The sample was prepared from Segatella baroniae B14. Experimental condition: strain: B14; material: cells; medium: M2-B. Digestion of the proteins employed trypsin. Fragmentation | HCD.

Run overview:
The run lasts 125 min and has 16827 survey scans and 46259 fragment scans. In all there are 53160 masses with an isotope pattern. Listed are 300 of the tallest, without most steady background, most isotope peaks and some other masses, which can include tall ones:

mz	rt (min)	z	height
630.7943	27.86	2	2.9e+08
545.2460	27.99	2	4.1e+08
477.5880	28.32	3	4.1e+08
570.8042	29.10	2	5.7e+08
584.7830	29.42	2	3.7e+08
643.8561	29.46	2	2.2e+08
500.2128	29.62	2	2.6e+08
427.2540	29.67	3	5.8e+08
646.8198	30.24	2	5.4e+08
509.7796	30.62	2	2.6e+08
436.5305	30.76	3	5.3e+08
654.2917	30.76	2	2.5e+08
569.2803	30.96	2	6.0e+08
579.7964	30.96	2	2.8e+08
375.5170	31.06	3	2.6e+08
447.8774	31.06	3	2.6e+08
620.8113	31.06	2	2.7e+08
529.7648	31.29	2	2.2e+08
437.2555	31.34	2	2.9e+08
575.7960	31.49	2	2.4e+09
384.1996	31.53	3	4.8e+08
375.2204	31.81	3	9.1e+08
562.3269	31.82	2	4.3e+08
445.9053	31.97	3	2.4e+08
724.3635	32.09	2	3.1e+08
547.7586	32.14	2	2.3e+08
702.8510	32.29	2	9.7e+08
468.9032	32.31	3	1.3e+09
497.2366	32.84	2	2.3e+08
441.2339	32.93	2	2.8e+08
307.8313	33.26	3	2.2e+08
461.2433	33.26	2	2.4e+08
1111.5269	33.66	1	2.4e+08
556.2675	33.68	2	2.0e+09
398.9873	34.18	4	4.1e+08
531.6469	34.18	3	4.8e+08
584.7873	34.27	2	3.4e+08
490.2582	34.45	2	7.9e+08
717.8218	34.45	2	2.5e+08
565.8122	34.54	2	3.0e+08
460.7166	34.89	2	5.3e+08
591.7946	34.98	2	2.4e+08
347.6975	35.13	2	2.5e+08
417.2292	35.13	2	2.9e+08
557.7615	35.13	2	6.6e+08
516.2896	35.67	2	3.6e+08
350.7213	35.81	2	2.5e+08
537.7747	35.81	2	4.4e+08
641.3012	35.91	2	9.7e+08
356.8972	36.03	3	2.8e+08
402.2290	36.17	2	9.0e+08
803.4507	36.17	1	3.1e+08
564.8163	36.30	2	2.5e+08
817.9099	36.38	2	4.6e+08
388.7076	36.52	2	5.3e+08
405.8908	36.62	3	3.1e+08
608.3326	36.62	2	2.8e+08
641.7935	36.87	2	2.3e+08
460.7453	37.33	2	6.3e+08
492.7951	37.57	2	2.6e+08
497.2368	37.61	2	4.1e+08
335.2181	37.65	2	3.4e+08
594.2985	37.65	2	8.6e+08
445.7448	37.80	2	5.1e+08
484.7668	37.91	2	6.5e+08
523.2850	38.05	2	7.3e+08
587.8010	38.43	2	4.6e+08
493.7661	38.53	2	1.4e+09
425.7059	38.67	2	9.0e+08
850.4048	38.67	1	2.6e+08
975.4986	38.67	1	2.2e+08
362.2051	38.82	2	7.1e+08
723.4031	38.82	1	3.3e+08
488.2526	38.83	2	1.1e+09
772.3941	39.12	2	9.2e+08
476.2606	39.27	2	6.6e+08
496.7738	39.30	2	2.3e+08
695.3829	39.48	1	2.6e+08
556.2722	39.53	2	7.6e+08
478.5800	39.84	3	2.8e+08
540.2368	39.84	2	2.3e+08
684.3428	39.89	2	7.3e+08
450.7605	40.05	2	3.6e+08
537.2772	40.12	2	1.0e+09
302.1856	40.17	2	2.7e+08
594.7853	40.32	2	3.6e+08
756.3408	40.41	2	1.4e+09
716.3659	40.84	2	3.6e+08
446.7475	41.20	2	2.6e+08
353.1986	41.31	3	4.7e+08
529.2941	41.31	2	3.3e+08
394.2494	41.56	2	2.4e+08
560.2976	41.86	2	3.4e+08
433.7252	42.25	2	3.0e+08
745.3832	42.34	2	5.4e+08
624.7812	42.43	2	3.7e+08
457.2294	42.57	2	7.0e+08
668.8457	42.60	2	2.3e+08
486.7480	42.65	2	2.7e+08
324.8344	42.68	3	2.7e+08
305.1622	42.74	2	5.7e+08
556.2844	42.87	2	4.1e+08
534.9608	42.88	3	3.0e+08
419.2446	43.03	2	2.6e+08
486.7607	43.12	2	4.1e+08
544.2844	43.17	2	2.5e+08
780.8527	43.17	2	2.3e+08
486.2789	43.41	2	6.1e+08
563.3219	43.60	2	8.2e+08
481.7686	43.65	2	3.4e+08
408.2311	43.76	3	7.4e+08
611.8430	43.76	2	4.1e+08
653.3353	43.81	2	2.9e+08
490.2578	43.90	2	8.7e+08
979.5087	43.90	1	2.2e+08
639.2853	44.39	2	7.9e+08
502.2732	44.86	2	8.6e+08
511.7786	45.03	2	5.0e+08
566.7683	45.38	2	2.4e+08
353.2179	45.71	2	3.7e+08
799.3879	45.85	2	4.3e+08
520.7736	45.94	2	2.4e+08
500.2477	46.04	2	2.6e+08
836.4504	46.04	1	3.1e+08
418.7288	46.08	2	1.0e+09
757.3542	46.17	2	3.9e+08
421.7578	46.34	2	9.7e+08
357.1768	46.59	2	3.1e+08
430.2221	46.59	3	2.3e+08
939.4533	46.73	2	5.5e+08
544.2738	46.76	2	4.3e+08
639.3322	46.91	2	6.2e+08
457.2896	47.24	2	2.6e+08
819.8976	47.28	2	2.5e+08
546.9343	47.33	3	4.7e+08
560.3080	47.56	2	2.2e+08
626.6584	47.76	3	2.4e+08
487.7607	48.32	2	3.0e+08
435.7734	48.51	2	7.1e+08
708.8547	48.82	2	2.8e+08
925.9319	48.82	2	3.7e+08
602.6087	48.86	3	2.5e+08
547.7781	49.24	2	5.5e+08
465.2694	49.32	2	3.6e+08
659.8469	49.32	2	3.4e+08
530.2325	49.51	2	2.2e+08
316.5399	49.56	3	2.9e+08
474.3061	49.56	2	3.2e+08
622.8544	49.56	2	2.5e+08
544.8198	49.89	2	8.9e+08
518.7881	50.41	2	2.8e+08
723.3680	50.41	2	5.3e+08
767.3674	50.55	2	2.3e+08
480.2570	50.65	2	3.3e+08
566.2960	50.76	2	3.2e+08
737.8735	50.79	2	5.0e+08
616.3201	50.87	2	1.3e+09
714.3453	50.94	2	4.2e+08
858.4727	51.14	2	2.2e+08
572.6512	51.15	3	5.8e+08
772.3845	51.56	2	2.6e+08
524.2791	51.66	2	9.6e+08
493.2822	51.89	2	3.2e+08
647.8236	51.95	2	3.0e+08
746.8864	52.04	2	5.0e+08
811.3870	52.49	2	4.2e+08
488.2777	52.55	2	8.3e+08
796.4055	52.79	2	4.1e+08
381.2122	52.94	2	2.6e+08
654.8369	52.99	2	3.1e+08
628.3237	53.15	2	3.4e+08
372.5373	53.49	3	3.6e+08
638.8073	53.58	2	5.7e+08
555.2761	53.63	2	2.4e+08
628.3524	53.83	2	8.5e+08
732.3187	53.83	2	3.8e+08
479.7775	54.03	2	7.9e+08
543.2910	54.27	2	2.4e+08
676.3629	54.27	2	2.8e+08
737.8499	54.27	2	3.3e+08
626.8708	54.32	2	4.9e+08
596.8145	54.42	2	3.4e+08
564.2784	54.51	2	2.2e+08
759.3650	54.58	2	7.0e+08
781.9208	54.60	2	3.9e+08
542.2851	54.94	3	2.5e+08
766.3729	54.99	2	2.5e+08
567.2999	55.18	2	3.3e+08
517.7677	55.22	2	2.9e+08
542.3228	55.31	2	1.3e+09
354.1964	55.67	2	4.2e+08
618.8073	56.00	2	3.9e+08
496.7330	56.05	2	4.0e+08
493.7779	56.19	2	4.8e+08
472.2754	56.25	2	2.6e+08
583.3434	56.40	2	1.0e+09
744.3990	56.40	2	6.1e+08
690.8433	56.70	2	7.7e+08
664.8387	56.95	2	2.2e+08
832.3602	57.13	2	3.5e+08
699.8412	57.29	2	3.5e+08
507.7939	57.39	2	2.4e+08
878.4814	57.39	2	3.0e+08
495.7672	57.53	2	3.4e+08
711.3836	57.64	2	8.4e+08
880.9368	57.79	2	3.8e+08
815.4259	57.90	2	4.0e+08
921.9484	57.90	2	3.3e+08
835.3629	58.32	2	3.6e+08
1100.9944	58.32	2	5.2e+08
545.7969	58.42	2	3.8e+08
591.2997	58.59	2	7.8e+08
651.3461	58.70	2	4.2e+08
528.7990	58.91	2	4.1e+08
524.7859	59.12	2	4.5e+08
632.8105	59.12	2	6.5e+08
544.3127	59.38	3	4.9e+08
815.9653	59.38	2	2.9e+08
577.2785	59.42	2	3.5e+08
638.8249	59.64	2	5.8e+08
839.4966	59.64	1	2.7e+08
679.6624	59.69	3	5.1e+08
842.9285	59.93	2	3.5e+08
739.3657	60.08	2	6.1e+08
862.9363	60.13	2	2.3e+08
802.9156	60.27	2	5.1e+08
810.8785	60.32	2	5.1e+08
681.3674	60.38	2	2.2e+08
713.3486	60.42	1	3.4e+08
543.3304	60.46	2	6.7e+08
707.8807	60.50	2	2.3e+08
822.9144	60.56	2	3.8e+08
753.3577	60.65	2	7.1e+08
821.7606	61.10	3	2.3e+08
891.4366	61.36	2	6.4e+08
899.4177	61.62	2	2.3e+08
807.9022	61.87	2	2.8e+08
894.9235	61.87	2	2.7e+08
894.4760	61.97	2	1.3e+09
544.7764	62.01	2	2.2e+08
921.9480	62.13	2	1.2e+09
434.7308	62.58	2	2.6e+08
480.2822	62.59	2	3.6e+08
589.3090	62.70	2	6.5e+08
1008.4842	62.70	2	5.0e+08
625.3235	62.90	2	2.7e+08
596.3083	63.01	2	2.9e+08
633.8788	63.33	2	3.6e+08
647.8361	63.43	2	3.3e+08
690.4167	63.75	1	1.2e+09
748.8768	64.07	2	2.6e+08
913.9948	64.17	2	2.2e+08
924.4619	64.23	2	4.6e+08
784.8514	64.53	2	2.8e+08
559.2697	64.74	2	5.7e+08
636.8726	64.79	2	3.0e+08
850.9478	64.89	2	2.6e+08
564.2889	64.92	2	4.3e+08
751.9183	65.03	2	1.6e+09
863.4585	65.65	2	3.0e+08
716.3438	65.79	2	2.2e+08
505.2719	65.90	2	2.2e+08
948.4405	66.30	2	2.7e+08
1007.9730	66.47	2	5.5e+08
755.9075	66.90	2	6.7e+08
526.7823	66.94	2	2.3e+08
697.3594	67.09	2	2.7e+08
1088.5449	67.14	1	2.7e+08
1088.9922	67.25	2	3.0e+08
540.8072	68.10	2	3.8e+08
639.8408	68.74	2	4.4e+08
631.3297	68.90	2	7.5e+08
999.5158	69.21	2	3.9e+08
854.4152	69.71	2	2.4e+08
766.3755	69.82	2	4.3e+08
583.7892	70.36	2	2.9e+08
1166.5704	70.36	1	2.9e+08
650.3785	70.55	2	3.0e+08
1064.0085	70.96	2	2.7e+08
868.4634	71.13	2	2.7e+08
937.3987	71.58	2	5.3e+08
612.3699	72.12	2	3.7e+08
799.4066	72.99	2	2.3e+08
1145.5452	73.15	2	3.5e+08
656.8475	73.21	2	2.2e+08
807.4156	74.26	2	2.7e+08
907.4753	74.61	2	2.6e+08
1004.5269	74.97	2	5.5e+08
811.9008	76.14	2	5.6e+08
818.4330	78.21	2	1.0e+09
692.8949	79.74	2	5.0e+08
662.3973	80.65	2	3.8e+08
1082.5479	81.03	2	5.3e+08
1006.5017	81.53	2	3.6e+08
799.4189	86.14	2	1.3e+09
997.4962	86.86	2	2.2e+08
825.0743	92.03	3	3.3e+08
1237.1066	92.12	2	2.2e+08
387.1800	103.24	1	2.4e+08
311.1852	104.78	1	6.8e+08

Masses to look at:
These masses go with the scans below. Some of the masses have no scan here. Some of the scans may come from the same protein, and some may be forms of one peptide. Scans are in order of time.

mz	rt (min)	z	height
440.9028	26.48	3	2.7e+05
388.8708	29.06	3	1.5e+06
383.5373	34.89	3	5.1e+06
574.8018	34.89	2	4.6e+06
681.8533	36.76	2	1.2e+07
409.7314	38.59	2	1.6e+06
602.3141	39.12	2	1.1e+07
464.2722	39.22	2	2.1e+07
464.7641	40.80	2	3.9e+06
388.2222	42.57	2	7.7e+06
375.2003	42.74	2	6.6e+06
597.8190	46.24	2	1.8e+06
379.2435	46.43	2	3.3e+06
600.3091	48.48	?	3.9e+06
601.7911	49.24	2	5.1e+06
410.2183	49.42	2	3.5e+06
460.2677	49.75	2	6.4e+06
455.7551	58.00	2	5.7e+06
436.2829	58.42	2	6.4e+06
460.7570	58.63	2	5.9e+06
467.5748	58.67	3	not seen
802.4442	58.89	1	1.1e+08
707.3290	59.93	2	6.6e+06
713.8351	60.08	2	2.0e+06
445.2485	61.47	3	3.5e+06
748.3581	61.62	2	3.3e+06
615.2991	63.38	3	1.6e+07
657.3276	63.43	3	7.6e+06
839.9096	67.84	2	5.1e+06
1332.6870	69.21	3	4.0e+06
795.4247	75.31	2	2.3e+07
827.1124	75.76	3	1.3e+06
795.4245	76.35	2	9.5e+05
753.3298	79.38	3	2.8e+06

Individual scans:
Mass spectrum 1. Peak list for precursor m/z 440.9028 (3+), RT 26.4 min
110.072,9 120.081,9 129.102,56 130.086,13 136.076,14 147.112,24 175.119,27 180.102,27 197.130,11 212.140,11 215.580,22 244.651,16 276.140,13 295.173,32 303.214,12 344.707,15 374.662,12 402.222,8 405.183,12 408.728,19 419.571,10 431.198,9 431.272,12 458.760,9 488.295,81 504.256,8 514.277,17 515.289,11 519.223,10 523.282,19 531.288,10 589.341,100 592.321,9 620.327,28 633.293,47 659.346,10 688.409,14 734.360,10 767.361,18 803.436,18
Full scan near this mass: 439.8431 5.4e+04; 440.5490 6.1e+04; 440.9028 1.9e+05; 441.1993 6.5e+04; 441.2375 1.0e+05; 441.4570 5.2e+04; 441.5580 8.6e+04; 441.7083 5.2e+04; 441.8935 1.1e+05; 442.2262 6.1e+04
Proposed sequence: M[Oxidation]KEIDVTGQKR
Match confidence: 0.99
Not ruled out: n/a
Source protein: Large ribosomal subunit protein bL25 (rplY, D8DUQ5, Segatella baroniae)
Labelled peaks: 175.119 is y1, 303.214 is y2, 431.272 is y3, 488.295 is y4, 244.651 is y4^2, 589.341 is y5, 295.173 is y5^2, 688.409 is y6, 344.707 is y6^2, 803.436 is y7, 402.222 is y7^2, 458.760 is y8^2, 523.282 is y9^2, 276.140 is b2, 405.183 is b3, 633.293 is b5, 514.277 is y9-H2O^2, 212.140 is b2-CH4SO, 419.571 is precursor-CH4SO^3

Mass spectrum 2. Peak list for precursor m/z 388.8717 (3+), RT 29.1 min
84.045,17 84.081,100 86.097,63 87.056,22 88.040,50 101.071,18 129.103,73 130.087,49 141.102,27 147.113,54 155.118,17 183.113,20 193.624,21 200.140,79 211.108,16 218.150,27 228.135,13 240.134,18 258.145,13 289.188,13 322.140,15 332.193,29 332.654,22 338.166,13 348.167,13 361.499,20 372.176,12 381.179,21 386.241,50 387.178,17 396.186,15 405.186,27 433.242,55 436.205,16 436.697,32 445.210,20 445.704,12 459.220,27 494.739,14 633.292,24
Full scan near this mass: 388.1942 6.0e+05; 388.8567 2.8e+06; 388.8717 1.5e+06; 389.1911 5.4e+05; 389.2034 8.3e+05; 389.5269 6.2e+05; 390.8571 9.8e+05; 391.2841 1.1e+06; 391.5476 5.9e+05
Compared with scan 1, this peptide measures about 156.09 Da lighter. The peaks in common include scan 1's b5. Shifted by that mass: that scan's y4 to 332.193 (y3 here), y5 to 433.242 (y4 here).
Proposed sequence: M[Oxidation]KEIDVTGQK
Match confidence: 0.90
Not ruled out: n/a
Source protein: Large ribosomal subunit protein bL25 (rplY, D8DUQ5, Segatella baroniae)
Labelled peaks: 147.113 is y1, 332.193 is y3, 433.242 is y4, 633.292 is b5, 129.103 is y1-H2O, 130.087 is y1-NH3, 258.145 is y2-NH3, 84.045 is immonium E-H2O, 84.081 is immonium K-NH3, 86.097 is immonium L/I, 88.040 is immonium D, 101.071 is immonium Q

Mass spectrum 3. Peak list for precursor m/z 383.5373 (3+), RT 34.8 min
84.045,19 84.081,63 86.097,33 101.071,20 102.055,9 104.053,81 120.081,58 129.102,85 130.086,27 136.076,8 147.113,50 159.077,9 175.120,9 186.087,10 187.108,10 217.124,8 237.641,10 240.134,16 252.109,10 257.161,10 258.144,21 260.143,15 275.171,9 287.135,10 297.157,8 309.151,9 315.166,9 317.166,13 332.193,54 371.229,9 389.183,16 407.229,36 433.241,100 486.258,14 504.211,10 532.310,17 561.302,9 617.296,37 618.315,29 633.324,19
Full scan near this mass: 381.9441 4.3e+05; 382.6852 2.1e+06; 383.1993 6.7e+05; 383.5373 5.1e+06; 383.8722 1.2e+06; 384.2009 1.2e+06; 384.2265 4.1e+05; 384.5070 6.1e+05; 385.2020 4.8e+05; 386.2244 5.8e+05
Against scan 2, this peptide measures about 16.00 Da lighter. Shared peaks include scan 2's y1, y3 and y4. Shifted by that mass: that scan's b5 to 617.296.
Proposed sequence: MKEIDVTGQK
Match confidence: 0.99
Not ruled out: n/a
Source protein: Large ribosomal subunit protein bL25 (rplY, D8DUQ5, Segatella baroniae)
Labelled peaks: 147.113 is y1, 275.171 is y2, 332.193 is y3, 433.241 is y4, 217.124 is y4^2, 532.310 is y5, 297.157 is y8^3, 260.143 is b2, 389.183 is b3, 617.296 is b5, 309.151 is b5^2, 129.102 is y1-H2O, 130.086 is y1-NH3, 257.161 is y2-H2O, 258.144 is y2-NH3, 315.166 is y3-NH3, 159.077 is internal TG, 186.087 is internal GQ, 287.135 is internal TGQ, 371.229 is internal KEI, 486.258 is internal KEID, 84.045 is immonium E-H2O, 84.081 is immonium K-NH3, 86.097 is immonium L/I, 101.071 is immonium Q, 102.055 is immonium E, 104.053 is immonium M

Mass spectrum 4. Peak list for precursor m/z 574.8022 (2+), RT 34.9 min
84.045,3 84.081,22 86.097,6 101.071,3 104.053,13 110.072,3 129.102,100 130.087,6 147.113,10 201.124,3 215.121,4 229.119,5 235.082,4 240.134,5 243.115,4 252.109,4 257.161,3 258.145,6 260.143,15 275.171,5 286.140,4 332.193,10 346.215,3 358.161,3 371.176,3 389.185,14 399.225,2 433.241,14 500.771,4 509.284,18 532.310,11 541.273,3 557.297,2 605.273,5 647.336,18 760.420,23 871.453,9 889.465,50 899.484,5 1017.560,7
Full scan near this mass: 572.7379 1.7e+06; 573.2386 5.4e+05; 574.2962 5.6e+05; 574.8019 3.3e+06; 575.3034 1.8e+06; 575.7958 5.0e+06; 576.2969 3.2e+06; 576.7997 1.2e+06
Same neutral mass as scan 3, in a different charge state and at about the same time. Recurring here: that scan's b2, b3, y1, y2, y3, y4 and y5.
Proposed sequence: MKEIDVTGQK
Match confidence: 0.99
Not ruled out: n/a
Source protein: Large ribosomal subunit protein bL25 (rplY, D8DUQ5, Segatella baroniae)
Labelled peaks: 147.113 is y1, 275.171 is y2, 332.193 is y3, 433.241 is y4, 532.310 is y5, 647.336 is y6, 760.420 is y7, 889.465 is y8, 1017.560 is y9, 509.284 is y9^2, 260.143 is b2, 389.185 is b3, 129.102 is y1-H2O, 130.087 is y1-NH3, 257.161 is y2-H2O, 258.145 is y2-NH3, 871.453 is y8-H2O, 500.771 is y9-NH3^2, 243.115 is b2-NH3, 371.176 is b3-H2O, 201.124 is internal VT, 229.119 is internal ID, 358.161 is internal EID, 84.045 is immonium E-H2O, 84.081 is immonium K-NH3, 86.097 is immonium L/I, 101.071 is immonium Q, 104.053 is immonium M

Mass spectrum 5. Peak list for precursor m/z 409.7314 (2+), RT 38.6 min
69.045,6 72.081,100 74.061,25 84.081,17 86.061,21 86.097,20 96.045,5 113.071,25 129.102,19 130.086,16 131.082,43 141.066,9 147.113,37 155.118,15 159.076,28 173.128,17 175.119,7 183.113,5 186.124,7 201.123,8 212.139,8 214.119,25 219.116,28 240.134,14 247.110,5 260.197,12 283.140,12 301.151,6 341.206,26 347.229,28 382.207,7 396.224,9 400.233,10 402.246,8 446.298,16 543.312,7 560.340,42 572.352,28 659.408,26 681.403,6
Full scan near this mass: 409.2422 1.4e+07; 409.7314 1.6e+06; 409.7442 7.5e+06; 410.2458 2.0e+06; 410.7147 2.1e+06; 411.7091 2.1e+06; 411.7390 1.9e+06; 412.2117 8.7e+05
Proposed sequence: M[Oxidation]VGIINR
Match confidence: 0.95
Not ruled out: n/a
Source protein: Cardiolipin synthase (cls, D8DWP6, Segatella baroniae)
Labelled peaks: 175.119 is y1, 402.246 is y3, 572.352 is y5, 247.110 is b2, 183.113 is b2-CH4SO, 240.134 is b3-CH4SO, 219.116 is a2, 72.081 is immonium V, 86.097 is immonium L/I
Another precursor seems to contribute: GTVNVSIK (2+), giving 147.113 is y1, 159.076 is b2, 260.197 is y2, 347.229 is y3, 446.298 is y4, 560.340 is y5, 659.408 is y6

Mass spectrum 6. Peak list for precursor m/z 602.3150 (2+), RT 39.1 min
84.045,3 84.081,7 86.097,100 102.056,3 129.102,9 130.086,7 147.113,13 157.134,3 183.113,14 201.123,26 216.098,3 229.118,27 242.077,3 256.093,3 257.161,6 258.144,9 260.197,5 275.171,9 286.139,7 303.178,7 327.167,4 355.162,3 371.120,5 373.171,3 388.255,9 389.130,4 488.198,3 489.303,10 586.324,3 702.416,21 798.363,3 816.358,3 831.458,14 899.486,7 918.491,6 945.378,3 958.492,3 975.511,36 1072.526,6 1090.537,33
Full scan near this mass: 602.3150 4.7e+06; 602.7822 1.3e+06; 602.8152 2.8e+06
Proposed sequence: IDGSEVNTLQK
Match confidence: 0.99
Not ruled out: n/a
Source protein: Cardiolipin synthase (cls, D8DWP6, Segatella baroniae)
Labelled peaks: 147.113 is y1, 275.171 is y2, 388.255 is y3, 489.303 is y4, 702.416 is y6, 831.458 is y7, 918.491 is y8, 975.511 is y9, 1090.537 is y10, 229.118 is b2, 286.139 is b3, 373.171 is b4, 129.102 is y1-H2O, 130.086 is y1-NH3, 257.161 is y2-H2O, 586.324 is y5-NH3, 958.492 is y9-NH3, 1072.526 is y10-H2O, 355.162 is b4-H2O, 798.363 is b8-H2O, 201.123 is a2, 258.144 is a3, 216.098 is internal NT, 389.130 is internal DGSE, 84.045 is immonium E-H2O, 84.081 is immonium K-NH3, 86.097 is immonium L/I, 102.056 is immonium E

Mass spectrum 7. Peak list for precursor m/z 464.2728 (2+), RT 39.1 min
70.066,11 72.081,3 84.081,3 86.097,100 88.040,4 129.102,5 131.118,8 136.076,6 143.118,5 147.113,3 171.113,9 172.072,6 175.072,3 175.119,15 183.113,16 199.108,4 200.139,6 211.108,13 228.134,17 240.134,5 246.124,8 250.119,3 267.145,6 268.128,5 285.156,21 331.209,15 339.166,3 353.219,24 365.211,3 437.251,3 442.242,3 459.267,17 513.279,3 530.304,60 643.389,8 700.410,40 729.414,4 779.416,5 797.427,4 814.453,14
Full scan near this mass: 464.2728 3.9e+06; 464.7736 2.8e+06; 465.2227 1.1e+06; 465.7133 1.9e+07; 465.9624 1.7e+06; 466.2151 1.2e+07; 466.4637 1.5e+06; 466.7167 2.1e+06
Proposed sequence: LNGLAQGVR
Match confidence: 0.99
Not ruled out: n/a
Source protein: Large ribosomal subunit protein bL25 (rplY, D8DUQ5, Segatella baroniae)
Labelled peaks: 175.119 is y1, 331.209 is y3, 459.267 is y4, 530.304 is y5, 643.389 is y6, 700.410 is y7, 814.453 is y8, 228.134 is b2, 285.156 is b3, 442.242 is y4-NH3, 513.279 is y5-NH3, 797.427 is y8-NH3, 211.108 is b2-NH3, 267.145 is b3-H2O, 268.128 is b3-NH3, 200.139 is a2, 143.118 is internal GL-CO, 171.113 is internal GL, 172.072 is internal NG, 72.081 is immonium V, 86.097 is immonium L/I

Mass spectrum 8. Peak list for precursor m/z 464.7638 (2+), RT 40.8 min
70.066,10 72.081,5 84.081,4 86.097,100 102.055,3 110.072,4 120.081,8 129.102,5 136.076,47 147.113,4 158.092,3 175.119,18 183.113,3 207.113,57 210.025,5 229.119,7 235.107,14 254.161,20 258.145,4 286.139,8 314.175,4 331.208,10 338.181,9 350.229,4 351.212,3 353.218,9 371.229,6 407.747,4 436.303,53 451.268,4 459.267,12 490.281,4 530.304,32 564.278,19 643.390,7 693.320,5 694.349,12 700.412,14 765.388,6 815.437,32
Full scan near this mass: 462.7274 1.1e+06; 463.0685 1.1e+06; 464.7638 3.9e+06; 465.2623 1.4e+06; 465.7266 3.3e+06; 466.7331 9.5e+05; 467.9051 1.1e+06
Relative to scan 7, the neutral mass is about 0.98 Da heavier. The peaks in common include that scan's y1, y3, y4, y5, y6 and y7. Moved by the same mass: scan 7's b2 to 229.119, b3 to 286.139, y8 to 815.437.
Proposed sequence: LN[Deamidated]GLAQGVR
Match confidence: 0.99
Not ruled out: n/a
Source protein: Large ribosomal subunit protein bL25 (rplY, D8DUQ5, Segatella baroniae)
Labelled peaks: 175.119 is y1, 331.208 is y3, 459.267 is y4, 530.304 is y5, 643.390 is y6, 700.412 is y7, 815.437 is y8, 229.119 is b2, 286.139 is b3, 158.092 is y1-NH3, 258.145 is a3, 72.081 is immonium V, 86.097 is immonium L/I

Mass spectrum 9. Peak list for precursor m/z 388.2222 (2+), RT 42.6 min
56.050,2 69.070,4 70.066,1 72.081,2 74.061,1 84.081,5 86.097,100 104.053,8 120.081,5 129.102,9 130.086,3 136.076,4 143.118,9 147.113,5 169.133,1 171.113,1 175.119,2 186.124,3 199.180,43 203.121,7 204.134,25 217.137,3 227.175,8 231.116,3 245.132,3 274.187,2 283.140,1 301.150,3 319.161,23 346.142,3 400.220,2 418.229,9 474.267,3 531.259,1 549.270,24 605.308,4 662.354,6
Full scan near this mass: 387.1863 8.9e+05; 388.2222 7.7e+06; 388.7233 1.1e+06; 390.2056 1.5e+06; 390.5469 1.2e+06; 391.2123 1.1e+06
Proposed sequence: IIMVDGK
Match confidence: 0.99
Not ruled out: n/a
Source protein: Cardiolipin synthase (cls, D8DWP6, Segatella baroniae)
Labelled peaks: 147.113 is y1, 204.134 is y2, 319.161 is y3, 418.229 is y4, 549.270 is y5, 662.354 is y6, 227.175 is b2, 129.102 is y1-H2O, 130.086 is y1-NH3, 186.124 is y2-H2O, 301.150 is y3-H2O, 400.220 is y4-H2O, 531.259 is y5-H2O, 199.180 is a2, 203.121 is internal MV-CO, 217.137 is internal IM-CO, 231.116 is internal MV, 245.132 is internal IM, 346.142 is internal MVD, 72.081 is immonium V, 84.081 is immonium K-NH3, 86.097 is immonium L/I, 104.053 is immonium M

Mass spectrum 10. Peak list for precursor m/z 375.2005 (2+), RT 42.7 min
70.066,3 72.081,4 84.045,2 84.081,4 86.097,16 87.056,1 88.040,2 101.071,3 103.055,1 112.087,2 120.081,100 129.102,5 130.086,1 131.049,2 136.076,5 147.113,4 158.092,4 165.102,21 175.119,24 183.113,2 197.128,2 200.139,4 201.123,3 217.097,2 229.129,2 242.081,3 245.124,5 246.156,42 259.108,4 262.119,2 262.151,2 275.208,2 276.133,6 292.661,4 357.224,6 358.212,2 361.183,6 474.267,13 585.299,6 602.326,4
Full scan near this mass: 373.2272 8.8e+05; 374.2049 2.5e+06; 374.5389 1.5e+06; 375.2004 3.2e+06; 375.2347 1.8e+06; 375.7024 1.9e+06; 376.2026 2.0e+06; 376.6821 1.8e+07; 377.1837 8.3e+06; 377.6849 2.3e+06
Proposed sequence: no reliable match

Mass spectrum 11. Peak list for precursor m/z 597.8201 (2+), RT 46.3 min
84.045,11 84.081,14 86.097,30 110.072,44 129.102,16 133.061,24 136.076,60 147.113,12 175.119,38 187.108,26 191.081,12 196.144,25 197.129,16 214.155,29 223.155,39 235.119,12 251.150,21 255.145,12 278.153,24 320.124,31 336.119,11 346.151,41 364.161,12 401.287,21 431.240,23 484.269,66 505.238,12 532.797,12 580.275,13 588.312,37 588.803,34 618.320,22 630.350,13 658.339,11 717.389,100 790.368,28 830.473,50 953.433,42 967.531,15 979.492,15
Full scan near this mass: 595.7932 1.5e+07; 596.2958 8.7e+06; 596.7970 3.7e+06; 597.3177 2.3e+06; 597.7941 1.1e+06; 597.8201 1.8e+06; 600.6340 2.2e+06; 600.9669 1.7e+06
Proposed sequence: EPHISNDIIR at M+1
Match confidence: 0.99
Not ruled out: n/a
Source protein: Cardiolipin synthase (cls, D8DWP6, Segatella baroniae)
Labelled peaks: 175.119 is y1, 401.287 is y3, 630.350 is y5, 717.389 is y6, 830.473 is y7, 967.531 is y8, 484.269 is y8^2, 532.797 is y9^2, 364.161 is b3, 346.151 is b3-H2O, 588.312 is precursor-H2O^2, 588.803 is precursor-NH3^2, 223.155 is internal HI-CO, 235.119 is internal PH, 251.150 is internal HI, 84.045 is immonium E-H2O, 86.097 is immonium L/I, 110.072 is immonium H

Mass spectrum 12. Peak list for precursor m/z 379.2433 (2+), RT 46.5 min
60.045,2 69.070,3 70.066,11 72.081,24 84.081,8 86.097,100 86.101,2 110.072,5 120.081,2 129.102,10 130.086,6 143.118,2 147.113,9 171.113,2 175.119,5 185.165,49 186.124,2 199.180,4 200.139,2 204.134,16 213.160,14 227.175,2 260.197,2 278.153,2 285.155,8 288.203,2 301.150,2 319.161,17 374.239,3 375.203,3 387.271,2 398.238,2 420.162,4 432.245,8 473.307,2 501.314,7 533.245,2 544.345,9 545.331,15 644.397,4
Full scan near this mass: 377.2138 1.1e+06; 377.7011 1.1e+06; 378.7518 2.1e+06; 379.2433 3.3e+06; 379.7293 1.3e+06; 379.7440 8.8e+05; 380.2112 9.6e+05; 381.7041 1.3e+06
Proposed sequence: IVIIDGK
Match confidence: 0.99
Not ruled out: n/a
Source protein: Cardiolipin synthase (cls, D8DWP6, Segatella baroniae)
Labelled peaks: 147.113 is y1, 204.134 is y2, 319.161 is y3, 432.245 is y4, 545.331 is y5, 644.397 is y6, 213.160 is b2, 129.102 is y1-H2O, 130.086 is y1-NH3, 186.124 is y2-H2O, 301.150 is y3-H2O, 185.165 is a2, 199.180 is internal II-CO, 227.175 is internal II, 72.081 is immonium V, 84.081 is immonium K-NH3, 86.097 is immonium L/I

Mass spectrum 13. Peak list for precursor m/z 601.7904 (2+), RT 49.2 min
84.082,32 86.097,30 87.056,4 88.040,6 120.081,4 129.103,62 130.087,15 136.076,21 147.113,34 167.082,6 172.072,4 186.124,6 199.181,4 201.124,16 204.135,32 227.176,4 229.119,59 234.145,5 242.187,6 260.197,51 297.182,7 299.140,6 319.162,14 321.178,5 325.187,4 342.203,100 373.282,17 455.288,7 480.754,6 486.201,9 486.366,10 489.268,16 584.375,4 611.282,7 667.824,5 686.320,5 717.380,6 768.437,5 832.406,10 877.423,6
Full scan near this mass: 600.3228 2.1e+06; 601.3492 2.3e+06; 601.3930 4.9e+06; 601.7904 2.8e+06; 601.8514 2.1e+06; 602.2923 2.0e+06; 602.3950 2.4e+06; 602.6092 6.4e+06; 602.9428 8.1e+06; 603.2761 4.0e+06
Proposed sequence: YYTNATIGDGK
Match confidence: 0.60
Not ruled out: n/a
Source protein: Putative RagA protein (PBR_1399, D8DVW4, Segatella baroniae), if the peptide is right
Labelled peaks: 147.113 is y1, 204.135 is y2, 319.162 is y3, 489.268 is y5, 129.103 is y1-H2O, 130.087 is y1-NH3, 186.124 is y2-H2O, 299.140 is a2, 84.082 is immonium K-NH3, 86.097 is immonium L/I, 87.056 is immonium N, 88.040 is immonium D, 136.076 is immonium Y

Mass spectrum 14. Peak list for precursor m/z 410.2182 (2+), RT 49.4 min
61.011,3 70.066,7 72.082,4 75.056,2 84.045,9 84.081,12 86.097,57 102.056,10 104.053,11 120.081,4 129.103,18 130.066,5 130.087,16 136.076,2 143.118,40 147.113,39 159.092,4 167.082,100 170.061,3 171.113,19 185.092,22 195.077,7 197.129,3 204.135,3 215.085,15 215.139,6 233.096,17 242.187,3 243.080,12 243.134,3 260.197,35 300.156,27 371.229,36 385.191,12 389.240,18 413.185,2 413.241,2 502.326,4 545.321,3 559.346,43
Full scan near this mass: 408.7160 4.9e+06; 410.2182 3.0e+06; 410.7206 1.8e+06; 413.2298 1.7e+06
Proposed sequence: EMGIEIK
Match confidence: 0.99
Not ruled out: n/a
Source protein: Cardiolipin synthase (cls, D8DWP6, Segatella baroniae)
Labelled peaks: 147.113 is y1, 260.197 is y2, 389.240 is y3, 502.326 is y4, 559.346 is y5, 129.103 is y1-H2O, 130.087 is y1-NH3, 242.187 is y2-H2O, 371.229 is y3-H2O, 243.080 is b2-H2O, 413.185 is b4-H2O, 102.056 is a1, 233.096 is a2, 143.118 is internal GI-CO, 171.113 is internal GI, 215.139 is internal IE-CO, 243.134 is internal IE, 300.156 is internal GIE, 413.241 is internal GIEI, 84.045 is immonium E-H2O, 84.081 is immonium K-NH3, 86.097 is immonium L/I, 104.053 is immonium M

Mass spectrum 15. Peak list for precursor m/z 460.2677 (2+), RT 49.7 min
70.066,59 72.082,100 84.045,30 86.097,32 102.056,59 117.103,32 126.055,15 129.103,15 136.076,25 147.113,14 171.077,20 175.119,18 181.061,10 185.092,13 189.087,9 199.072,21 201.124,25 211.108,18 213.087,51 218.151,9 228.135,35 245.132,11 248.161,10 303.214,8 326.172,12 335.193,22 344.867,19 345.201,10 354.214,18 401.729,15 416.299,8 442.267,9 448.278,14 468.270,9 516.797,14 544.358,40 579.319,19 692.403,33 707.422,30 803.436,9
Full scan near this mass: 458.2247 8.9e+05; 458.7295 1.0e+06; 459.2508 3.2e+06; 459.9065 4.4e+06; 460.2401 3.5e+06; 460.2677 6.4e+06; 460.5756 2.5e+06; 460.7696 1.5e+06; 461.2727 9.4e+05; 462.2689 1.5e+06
Proposed sequence: VQIMLSTK
Match confidence: 0.99
Not ruled out: n/a
Source protein: Cardiolipin synthase (cls, D8DWP6, Segatella baroniae)
Labelled peaks: 147.113 is y1, 248.161 is y2, 335.193 is y3, 448.278 is y4, 579.319 is y5, 692.403 is y6, 228.135 is b2, 129.103 is y1-H2O, 803.436 is y7-NH3, 401.729 is y7-H2O^2, 211.108 is b2-NH3, 72.082 is immonium V, 84.045 is immonium Q-NH3, 86.097 is immonium L/I

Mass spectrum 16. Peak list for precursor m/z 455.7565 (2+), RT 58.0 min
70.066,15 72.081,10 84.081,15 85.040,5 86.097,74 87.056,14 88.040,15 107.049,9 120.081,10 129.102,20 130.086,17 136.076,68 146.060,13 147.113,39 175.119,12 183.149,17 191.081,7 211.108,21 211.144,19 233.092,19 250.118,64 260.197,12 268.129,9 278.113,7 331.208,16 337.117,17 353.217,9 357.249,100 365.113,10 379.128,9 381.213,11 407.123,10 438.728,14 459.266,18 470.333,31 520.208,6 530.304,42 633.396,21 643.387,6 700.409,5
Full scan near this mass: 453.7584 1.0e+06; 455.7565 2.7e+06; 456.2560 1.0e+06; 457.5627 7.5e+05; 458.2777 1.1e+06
Against scan 7, the neutral mass is about 17.03 Da lighter. The peaks in common include scan 7's y1, y3, y4, y5, y6 and y7. Shifted by that mass: scan 7's b2 to 211.108, b3 to 268.129.
Proposed sequence: LN[Ammonia-loss]GLAQGVR
Match confidence: 0.75
Not ruled out: n/a
Source protein: Large ribosomal subunit protein bL25 (rplY, D8DUQ5, Segatella baroniae), if the peptide is right
Labelled peaks: 175.119 is y1, 331.208 is y3, 459.266 is y4, 530.304 is y5, 643.387 is y6, 700.409 is y7, 211.108 is b2, 268.129 is b3, 381.213 is b4, 250.118 is b3-H2O, 353.217 is a4, 72.081 is immonium V, 86.097 is immonium L/I

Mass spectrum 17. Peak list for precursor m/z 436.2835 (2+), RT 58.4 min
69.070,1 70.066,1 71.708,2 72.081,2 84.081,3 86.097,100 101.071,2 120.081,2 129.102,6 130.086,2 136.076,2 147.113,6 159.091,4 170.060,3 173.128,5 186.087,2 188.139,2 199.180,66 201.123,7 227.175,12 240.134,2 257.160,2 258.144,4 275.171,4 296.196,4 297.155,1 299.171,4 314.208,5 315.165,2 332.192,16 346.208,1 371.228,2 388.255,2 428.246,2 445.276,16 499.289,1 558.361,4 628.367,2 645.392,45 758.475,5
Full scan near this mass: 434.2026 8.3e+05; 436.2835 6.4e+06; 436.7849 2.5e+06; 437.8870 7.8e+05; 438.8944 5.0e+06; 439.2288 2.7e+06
Proposed sequence: LISILGQK
Match confidence: 0.99
Not ruled out: n/a
Source protein: Cardiolipin synthase (cls, D8DWP6, Segatella baroniae)
Labelled peaks: 147.113 is y1, 275.171 is y2, 332.192 is y3, 445.276 is y4, 558.361 is y5, 645.392 is y6, 758.475 is y7, 227.175 is b2, 314.208 is b3, 129.102 is y1-H2O, 130.086 is y1-NH3, 257.160 is y2-H2O, 258.144 is y2-NH3, 315.165 is y3-NH3, 428.246 is y4-NH3, 628.367 is y6-NH3, 371.228 is y7-NH3^2, 296.196 is b3-H2O, 199.180 is a2, 173.128 is internal IS-CO, 186.087 is internal GQ, 201.123 is internal IS, 299.171 is internal LGQ, 84.081 is immonium K-NH3, 86.097 is immonium L/I, 101.071 is immonium Q

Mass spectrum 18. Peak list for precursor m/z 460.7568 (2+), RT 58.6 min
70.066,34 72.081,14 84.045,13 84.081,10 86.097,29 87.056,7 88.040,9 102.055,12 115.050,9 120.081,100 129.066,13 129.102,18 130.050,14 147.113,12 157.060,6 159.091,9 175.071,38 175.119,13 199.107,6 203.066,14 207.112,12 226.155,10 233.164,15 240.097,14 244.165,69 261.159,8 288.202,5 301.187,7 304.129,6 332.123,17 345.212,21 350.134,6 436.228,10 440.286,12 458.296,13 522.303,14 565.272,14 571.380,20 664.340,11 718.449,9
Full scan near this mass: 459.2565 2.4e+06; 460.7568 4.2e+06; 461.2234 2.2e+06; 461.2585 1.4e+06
Proposed sequence: DSFLLTPK
Match confidence: 0.99
Not ruled out: n/a
Source protein: Cardiolipin synthase (cls, D8DWP6, Segatella baroniae)
Labelled peaks: 147.113 is y1, 244.165 is y2, 345.212 is y3, 458.296 is y4, 571.380 is y5, 718.449 is y6, 203.066 is b2, 350.134 is b3, 129.102 is y1-H2O, 226.155 is y2-H2O, 440.286 is y4-H2O, 332.123 is b3-H2O, 88.040 is a1, 175.071 is a2, 199.107 is internal TP, 233.164 is internal FL-CO, 261.159 is internal FL, 70.066 is immonium P, 84.081 is immonium K-NH3, 86.097 is immonium L/I, 120.081 is immonium F

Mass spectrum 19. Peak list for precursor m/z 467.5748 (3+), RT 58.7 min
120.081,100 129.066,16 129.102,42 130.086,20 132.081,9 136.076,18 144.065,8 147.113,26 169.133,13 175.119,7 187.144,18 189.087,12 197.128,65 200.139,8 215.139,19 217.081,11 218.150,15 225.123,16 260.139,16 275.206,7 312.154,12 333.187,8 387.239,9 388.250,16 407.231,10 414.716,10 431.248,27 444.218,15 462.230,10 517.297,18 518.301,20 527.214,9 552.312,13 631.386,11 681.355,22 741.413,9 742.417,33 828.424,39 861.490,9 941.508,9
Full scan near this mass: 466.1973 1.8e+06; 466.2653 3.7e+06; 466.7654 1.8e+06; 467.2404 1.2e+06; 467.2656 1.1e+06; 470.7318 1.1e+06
Proposed sequence: ELDTLFENYKK at M+1
Match confidence: 0.99
Not ruled out: n/a
Source protein: Cardiolipin synthase (cls, D8DWP6, Segatella baroniae)
Labelled peaks: 147.113 is y1, 275.206 is y2, 552.312 is y4, 681.355 is y5, 828.424 is y6, 414.716 is y6^2, 941.508 is y7, 129.102 is y1-H2O, 130.086 is y1-NH3, 225.123 is b2-H2O, 215.139 is a2, 120.081 is immonium F, 136.076 is immonium Y

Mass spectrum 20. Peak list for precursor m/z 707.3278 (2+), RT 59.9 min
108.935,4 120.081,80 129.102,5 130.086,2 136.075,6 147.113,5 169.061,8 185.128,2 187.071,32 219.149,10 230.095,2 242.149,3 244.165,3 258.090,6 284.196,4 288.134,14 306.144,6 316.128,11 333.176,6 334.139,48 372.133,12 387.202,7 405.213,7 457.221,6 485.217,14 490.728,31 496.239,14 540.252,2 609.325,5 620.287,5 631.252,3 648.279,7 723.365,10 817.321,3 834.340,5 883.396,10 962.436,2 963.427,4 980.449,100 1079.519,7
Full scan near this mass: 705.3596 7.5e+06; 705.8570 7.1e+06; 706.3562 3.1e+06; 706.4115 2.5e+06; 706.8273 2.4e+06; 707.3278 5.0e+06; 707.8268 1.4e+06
Proposed sequence: EGFVPC[Carbamidomethyl]NLYGEK at M+1
Match confidence: 0.99
Not ruled out: n/a
Source protein: Large ribosomal subunit protein bL25 (rplY, D8DUQ5, Segatella baroniae)
Labelled peaks: 147.113 is y1, 333.176 is y3, 496.239 is y4, 609.325 is y5, 723.365 is y6, 883.396 is y7, 980.449 is y8, 490.728 is y8^2, 1079.519 is y9, 187.071 is b2, 334.139 is b3, 129.102 is y1-H2O, 130.086 is y1-NH3, 962.436 is y8-H2O, 963.427 is y8-NH3, 169.061 is b2-H2O, 316.128 is b3-H2O, 306.144 is a3, 230.095 is internal PC[Carbamidomethyl]-CO, 258.090 is internal PC[Carbamidomethyl], 372.133 is internal PC[Carbamidomethyl]N, 485.217 is internal PC[Carbamidomethyl]NL, 648.279 is internal PC[Carbamidomethyl]NLY, 120.081 is immonium F, 136.075 is immonium Y

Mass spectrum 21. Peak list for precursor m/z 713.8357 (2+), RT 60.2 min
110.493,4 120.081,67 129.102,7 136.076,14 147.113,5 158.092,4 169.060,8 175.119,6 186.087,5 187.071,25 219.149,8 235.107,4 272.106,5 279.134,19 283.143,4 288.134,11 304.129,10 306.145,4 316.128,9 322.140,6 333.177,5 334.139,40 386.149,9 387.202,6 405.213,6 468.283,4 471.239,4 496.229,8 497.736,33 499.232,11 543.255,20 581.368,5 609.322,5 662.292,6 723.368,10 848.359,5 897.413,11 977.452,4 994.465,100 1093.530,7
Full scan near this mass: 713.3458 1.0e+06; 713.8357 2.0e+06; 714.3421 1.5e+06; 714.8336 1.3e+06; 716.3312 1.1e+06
Proposed sequence: EGFVPC[Propionamide]NLYGEK
Match confidence: 0.90
Not ruled out: n/a
Source protein: Large ribosomal subunit protein bL25 (rplY, D8DUQ5, Segatella baroniae)
Labelled peaks: 147.113 is y1, 333.177 is y3, 609.322 is y5, 723.368 is y6, 897.413 is y7, 994.465 is y8, 497.736 is y8^2, 1093.530 is y9, 187.071 is b2, 334.139 is b3, 129.102 is y1-H2O, 169.060 is b2-H2O, 316.128 is b3-H2O, 306.145 is a3, 272.106 is internal PC[Propionamide], 386.149 is internal PC[Propionamide]N, 499.232 is internal PC[Propionamide]NL, 662.292 is internal PC[Propionamide]NLY, 120.081 is immonium F, 136.076 is immonium Y

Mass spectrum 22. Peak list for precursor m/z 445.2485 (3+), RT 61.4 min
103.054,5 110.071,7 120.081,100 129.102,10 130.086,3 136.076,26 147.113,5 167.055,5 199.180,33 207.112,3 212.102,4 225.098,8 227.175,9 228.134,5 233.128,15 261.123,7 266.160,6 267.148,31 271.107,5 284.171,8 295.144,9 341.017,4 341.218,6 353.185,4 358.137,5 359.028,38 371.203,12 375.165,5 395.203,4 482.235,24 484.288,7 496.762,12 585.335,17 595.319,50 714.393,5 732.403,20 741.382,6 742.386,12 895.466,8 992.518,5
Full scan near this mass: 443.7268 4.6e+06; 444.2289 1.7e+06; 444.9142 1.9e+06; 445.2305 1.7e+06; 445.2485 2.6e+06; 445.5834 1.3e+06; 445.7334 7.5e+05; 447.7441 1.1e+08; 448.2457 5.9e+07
Proposed sequence: LINPYFTLSHK at M+1
Match confidence: 0.99
Not ruled out: n/a
Source protein: Cardiolipin synthase (cls, D8DWP6, Segatella baroniae)
Labelled peaks: 147.113 is y1, 284.171 is y2, 371.203 is y3, 484.288 is y4, 585.335 is y5, 732.403 is y6, 895.466 is y7, 992.518 is y8, 496.762 is y8^2, 227.175 is b2, 341.218 is b3, 129.102 is y1-H2O, 130.086 is y1-NH3, 266.160 is y2-H2O, 714.393 is y6-H2O, 199.180 is a2, 212.102 is internal NP, 225.098 is internal SH, 228.134 is internal IN, 233.128 is internal PY-CO, 261.123 is internal PY, 375.165 is internal NPY, 110.071 is immonium H, 120.081 is immonium F, 136.076 is immonium Y

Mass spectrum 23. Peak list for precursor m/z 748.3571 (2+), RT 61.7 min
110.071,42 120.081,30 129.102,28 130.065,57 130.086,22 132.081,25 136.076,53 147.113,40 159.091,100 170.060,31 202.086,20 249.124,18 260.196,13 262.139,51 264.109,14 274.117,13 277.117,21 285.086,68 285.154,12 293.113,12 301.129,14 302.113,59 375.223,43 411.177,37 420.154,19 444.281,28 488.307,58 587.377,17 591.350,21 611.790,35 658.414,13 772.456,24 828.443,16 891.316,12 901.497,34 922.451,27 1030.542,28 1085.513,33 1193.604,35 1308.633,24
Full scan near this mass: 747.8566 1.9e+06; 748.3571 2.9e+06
Proposed sequence: WDYEENAVIIDK at M+1
Match confidence: 0.99
Not ruled out: n/a
Source protein: Cardiolipin synthase (cls, D8DWP6, Segatella baroniae)
Labelled peaks: 147.113 is y1, 262.139 is y2, 375.223 is y3, 488.307 is y4, 587.377 is y5, 658.414 is y6, 772.456 is y7, 901.497 is y8, 1030.542 is y9, 1193.604 is y10, 1308.633 is y11, 302.113 is b2, 129.102 is y1-H2O, 130.086 is y1-NH3, 891.316 is b7-NH3, 274.117 is a2, 285.154 is internal NAV, 293.113 is internal YE, 136.076 is immonium Y, 159.091 is immonium W

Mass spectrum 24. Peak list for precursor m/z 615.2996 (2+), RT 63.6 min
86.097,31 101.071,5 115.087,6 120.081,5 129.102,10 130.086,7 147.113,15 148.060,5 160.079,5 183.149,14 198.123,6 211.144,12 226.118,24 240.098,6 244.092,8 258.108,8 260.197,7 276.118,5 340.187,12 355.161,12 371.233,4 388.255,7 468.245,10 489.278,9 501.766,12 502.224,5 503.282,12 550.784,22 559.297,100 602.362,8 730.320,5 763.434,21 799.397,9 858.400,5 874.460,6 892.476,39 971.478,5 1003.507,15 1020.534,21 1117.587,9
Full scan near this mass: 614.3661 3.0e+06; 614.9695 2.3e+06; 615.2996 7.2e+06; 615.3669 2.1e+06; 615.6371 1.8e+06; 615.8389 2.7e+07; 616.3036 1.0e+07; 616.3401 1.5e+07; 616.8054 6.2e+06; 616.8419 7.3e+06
Proposed sequence: unassigned
Several fragments fit a peptide of similar m/z: IPQEFLDQIK (2+), giving 147.113 is y1, 211.144 is b2, 260.197 is y2, 388.255 is y3, 468.245 is b4, 503.282 is y4, 763.434 is y6, 892.476 is y7, 971.478 is b8, 1020.534 is y8, 1117.587 is y9

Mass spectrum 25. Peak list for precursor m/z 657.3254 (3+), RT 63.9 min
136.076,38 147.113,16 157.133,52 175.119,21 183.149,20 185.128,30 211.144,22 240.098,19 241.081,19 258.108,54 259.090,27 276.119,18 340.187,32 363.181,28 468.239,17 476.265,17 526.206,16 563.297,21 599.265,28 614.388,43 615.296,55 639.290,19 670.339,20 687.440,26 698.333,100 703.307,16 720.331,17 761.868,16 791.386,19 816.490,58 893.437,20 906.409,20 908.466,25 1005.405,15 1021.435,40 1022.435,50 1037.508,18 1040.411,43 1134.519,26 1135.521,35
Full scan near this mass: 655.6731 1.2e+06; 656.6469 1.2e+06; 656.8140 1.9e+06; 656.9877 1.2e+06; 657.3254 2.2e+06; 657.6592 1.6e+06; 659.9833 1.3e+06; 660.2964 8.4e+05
Proposed sequence: ALFDGFGNSSNNMPLKEK at M+1
Match confidence: 0.60
Not ruled out: n/a
Source protein: Cardiolipin synthase (cls, D8DWP6, Segatella baroniae), if the peptide is right
Labelled peaks: 147.113 is y1, 614.388 is y5, 761.868 is y14^2, 185.128 is b2, 157.133 is a2

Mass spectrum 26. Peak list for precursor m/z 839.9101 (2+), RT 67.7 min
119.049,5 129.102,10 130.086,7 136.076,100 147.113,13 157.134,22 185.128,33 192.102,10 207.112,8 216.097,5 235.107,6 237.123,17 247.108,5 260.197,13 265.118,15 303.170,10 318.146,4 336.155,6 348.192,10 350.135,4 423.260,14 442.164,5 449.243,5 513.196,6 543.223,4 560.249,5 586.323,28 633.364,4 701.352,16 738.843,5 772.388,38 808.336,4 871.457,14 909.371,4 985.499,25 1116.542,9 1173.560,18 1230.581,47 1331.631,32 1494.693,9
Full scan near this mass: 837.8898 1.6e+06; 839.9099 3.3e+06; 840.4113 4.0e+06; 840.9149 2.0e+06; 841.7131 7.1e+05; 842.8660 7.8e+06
Proposed sequence: IAYTGGMNVADYYIK
Match confidence: 0.99
Not ruled out: n/a
Source protein: Cardiolipin synthase (cls, D8DWP6, Segatella baroniae)
Labelled peaks: 147.113 is y1, 260.197 is y2, 423.260 is y3, 586.323 is y4, 701.352 is y5, 772.388 is y6, 871.457 is y7, 985.499 is y8, 1116.542 is y9, 1173.560 is y10, 1230.581 is y11, 1331.631 is y12, 1494.693 is y13, 185.128 is b2, 348.192 is b3, 449.243 is b4, 129.102 is y1-H2O, 130.086 is y1-NH3, 738.843 is y13-H2O^2, 157.134 is a2, 207.112 is internal AY-CO, 216.097 is internal TGG, 235.107 is internal AY, 237.123 is internal YT-CO, 247.108 is internal YT-H2O, 265.118 is internal YT, 318.146 is internal AYT-H2O, 336.155 is internal AYT, 350.135 is internal ADY, 442.164 is internal DYY, 513.196 is internal ADYY, 136.076 is immonium Y

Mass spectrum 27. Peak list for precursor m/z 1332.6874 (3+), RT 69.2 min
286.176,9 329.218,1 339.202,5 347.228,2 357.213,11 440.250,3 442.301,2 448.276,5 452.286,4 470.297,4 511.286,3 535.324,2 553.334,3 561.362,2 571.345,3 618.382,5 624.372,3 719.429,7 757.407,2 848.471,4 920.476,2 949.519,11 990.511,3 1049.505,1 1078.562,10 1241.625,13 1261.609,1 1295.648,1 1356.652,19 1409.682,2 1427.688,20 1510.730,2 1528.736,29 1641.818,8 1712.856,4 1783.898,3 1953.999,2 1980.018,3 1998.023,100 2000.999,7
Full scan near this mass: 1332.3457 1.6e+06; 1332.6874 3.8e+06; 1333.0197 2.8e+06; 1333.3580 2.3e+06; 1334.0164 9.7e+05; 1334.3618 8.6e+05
Proposed sequence: no reliable match

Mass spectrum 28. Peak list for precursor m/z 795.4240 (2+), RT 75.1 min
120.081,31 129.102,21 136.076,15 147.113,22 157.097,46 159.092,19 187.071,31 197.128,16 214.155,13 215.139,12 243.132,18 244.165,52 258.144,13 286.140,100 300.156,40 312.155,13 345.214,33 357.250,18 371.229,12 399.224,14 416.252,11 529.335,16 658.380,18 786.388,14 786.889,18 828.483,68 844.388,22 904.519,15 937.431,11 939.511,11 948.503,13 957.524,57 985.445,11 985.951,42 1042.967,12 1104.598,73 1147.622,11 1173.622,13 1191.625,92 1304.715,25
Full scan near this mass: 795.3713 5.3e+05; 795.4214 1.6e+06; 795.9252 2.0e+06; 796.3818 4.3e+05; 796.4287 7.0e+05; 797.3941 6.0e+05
Proposed sequence: VGELSFEGLELATPK
Match confidence: 0.99
Not ruled out: n/a
Source protein: Large ribosomal subunit protein bL25 (rplY, D8DUQ5, Segatella baroniae)
Labelled peaks: 147.113 is y1, 244.165 is y2, 345.214 is y3, 416.252 is y4, 529.335 is y5, 658.380 is y6, 828.483 is y8, 957.524 is y9, 1104.598 is y10, 1191.625 is y11, 1304.715 is y12, 157.097 is b2, 286.140 is b3, 399.224 is b4, 939.511 is y9-H2O, 1173.622 is y11-H2O, 129.102 is a2, 258.144 is a3, 371.229 is a4, 187.071 is internal GE, 215.139 is internal EL-CO, 243.132 is internal EL, 300.156 is internal GEL, 120.081 is immonium F

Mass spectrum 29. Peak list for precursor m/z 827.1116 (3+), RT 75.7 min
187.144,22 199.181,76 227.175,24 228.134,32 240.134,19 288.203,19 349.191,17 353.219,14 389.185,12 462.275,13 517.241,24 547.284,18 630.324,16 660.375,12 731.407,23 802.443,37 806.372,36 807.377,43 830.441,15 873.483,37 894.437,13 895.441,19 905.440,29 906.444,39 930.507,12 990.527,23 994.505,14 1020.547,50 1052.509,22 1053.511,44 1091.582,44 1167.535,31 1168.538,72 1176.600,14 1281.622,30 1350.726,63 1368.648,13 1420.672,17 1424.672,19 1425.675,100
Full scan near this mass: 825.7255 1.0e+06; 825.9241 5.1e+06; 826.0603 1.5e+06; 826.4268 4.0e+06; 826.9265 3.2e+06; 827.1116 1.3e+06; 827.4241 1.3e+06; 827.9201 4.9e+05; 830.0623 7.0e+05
Proposed sequence: INVTAPYQQIPEHLDIDVTALK at M+1
Match confidence: 0.55
Not ruled out: n/a
Source protein: Large ribosomal subunit protein bL25 (rplY, D8DUQ5, Segatella baroniae), if the peptide is right
Labelled peaks: 1350.726 is y12, 990.527 is y17^2, 228.134 is b2

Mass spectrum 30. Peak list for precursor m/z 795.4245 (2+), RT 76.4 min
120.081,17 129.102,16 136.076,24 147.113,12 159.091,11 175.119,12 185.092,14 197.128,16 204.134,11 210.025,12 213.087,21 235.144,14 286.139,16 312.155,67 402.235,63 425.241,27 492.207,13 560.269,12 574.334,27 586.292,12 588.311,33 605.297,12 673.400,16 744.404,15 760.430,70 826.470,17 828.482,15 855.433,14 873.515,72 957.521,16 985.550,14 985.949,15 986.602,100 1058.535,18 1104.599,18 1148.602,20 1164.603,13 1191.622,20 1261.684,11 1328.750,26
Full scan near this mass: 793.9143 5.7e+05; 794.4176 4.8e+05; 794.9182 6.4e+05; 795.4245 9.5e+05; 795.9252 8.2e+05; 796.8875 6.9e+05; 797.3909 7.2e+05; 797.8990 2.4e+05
The same precursor as scan 28. Recurring here: that scan's b3, y1, y8, y9, y10 and y11.
Proposed sequence: VGELSFEGLELATPK
Match confidence: 0.90
Not ruled out: n/a
Source protein: Large ribosomal subunit protein bL25 (rplY, D8DUQ5, Segatella baroniae)
Labelled peaks: 147.113 is y1, 828.482 is y8, 957.521 is y9, 1104.599 is y10, 1191.622 is y11, 286.139 is b3, 129.102 is a2, 120.081 is immonium F
Another precursor seems to contribute: VYDNILLSVGTAGIR (2+), giving 175.119 is y1, 492.207 is b4, 574.334 is y6, 673.400 is y7, 760.430 is y8, 873.515 is y9, 986.602 is y10, 1328.750 is y13

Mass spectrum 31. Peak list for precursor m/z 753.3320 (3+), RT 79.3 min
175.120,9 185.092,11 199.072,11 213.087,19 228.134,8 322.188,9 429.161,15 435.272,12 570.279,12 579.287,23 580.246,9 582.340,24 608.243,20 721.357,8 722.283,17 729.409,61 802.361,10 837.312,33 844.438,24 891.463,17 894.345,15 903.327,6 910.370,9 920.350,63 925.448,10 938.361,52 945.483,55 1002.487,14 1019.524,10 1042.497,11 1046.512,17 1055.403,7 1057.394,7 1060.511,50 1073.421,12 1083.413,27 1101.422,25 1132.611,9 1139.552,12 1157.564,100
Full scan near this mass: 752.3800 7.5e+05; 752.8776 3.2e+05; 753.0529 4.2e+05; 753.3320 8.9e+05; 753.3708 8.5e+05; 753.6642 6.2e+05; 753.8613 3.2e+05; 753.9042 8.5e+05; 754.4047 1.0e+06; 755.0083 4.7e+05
Proposed sequence: HC[Carbamidomethyl]WWSYGSDTISGGGRFER
Match confidence: 0.30
Not ruled out: n/a
Source protein: Polysaccharide deacetylase (PBR_2693, D8DX70, Segatella baroniae), if the peptide is right
Labelled peaks: 175.120 is y1, 920.350 is b6
Another precursor seems to contribute: GVAFIQGLMGESIGK (2+), giving 228.134 is b3, 721.357 is y7, 891.463 is y9, 1019.524 is y10, 1132.611 is y11

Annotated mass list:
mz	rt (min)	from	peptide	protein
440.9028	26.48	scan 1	M[Oxidation]KEIDVTGQKR	rplY
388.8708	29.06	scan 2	M[Oxidation]KEIDVTGQK	rplY
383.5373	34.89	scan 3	MKEIDVTGQK	rplY
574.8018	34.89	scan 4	MKEIDVTGQK	rplY
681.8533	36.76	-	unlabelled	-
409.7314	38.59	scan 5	M[Oxidation]VGIINR	cls
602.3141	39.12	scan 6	IDGSEVNTLQK	cls
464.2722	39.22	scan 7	LNGLAQGVR	rplY
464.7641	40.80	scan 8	LN[Deamidated]GLAQGVR	rplY
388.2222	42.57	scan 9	IIMVDGK	cls
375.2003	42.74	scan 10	unlabelled	-
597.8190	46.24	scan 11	EPHISNDIIR at M+1	cls
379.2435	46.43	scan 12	IVIIDGK	cls
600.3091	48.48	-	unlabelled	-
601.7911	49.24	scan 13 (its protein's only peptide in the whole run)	YYTNATIGDGK (uncertain)	Putative RagA protein (D8DVW4), if the peptide is right (rests on one peptide)
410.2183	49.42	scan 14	EMGIEIK	cls
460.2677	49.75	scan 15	VQIMLSTK	cls
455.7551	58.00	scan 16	LN[Ammonia-loss]GLAQGVR (uncertain)	rplY, if the peptide is right
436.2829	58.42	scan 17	LISILGQK	cls
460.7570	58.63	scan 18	DSFLLTPK	cls
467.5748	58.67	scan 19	ELDTLFENYKK at M+1	cls
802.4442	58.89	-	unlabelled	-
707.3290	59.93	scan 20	EGFVPC[Carbamidomethyl]NLYGEK at M+1	rplY
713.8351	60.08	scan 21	EGFVPC[Propionamide]NLYGEK	rplY
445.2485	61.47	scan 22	LINPYFTLSHK at M+1	cls
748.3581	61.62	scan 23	WDYEENAVIIDK at M+1	cls
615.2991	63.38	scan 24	unlabelled	-
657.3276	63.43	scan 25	ALFDGFGNSSNNMPLKEK at M+1 (uncertain)	cls, if the peptide is right
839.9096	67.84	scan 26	IAYTGGMNVADYYIK	cls
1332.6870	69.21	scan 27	unlabelled	-
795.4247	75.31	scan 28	VGELSFEGLELATPK	rplY
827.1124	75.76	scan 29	INVTAPYQQIPEHLDIDVTALK at M+1 (uncertain)	rplY, if the peptide is right
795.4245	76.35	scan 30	VGELSFEGLELATPK	rplY
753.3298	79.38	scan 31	HC[Carbamidomethyl]WWSYGSDTISGGGRFER (only a guess)	Polysaccharide deacetylase (D8DX70), if the peptide is right

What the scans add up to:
- Scans 1, 2, 3, 4, 7, 8, 20, 21, 28 and 30: 5 peptides of Large ribosomal subunit protein bL25 (rplY, D8DUQ5, Segatella baroniae). These scans cover residues 1-11, 25-36, 114-122 and 162-176 of its 197 residues. Scans 16 and 29 may belong here too.
- Scans 5, 6, 9, 11, 12, 14, 15, 17, 18, 19, 22, 23 and 26: 13 peptides of Cardiolipin synthase (cls, D8DWP6, Segatella baroniae). These scans cover residues 86-93, 126-132, 153-174, 189-199, 242-258, 274-284, 299-306, 342-348, 364-375 and 380-398 of its 422 residues. Scan 25 may belong here too.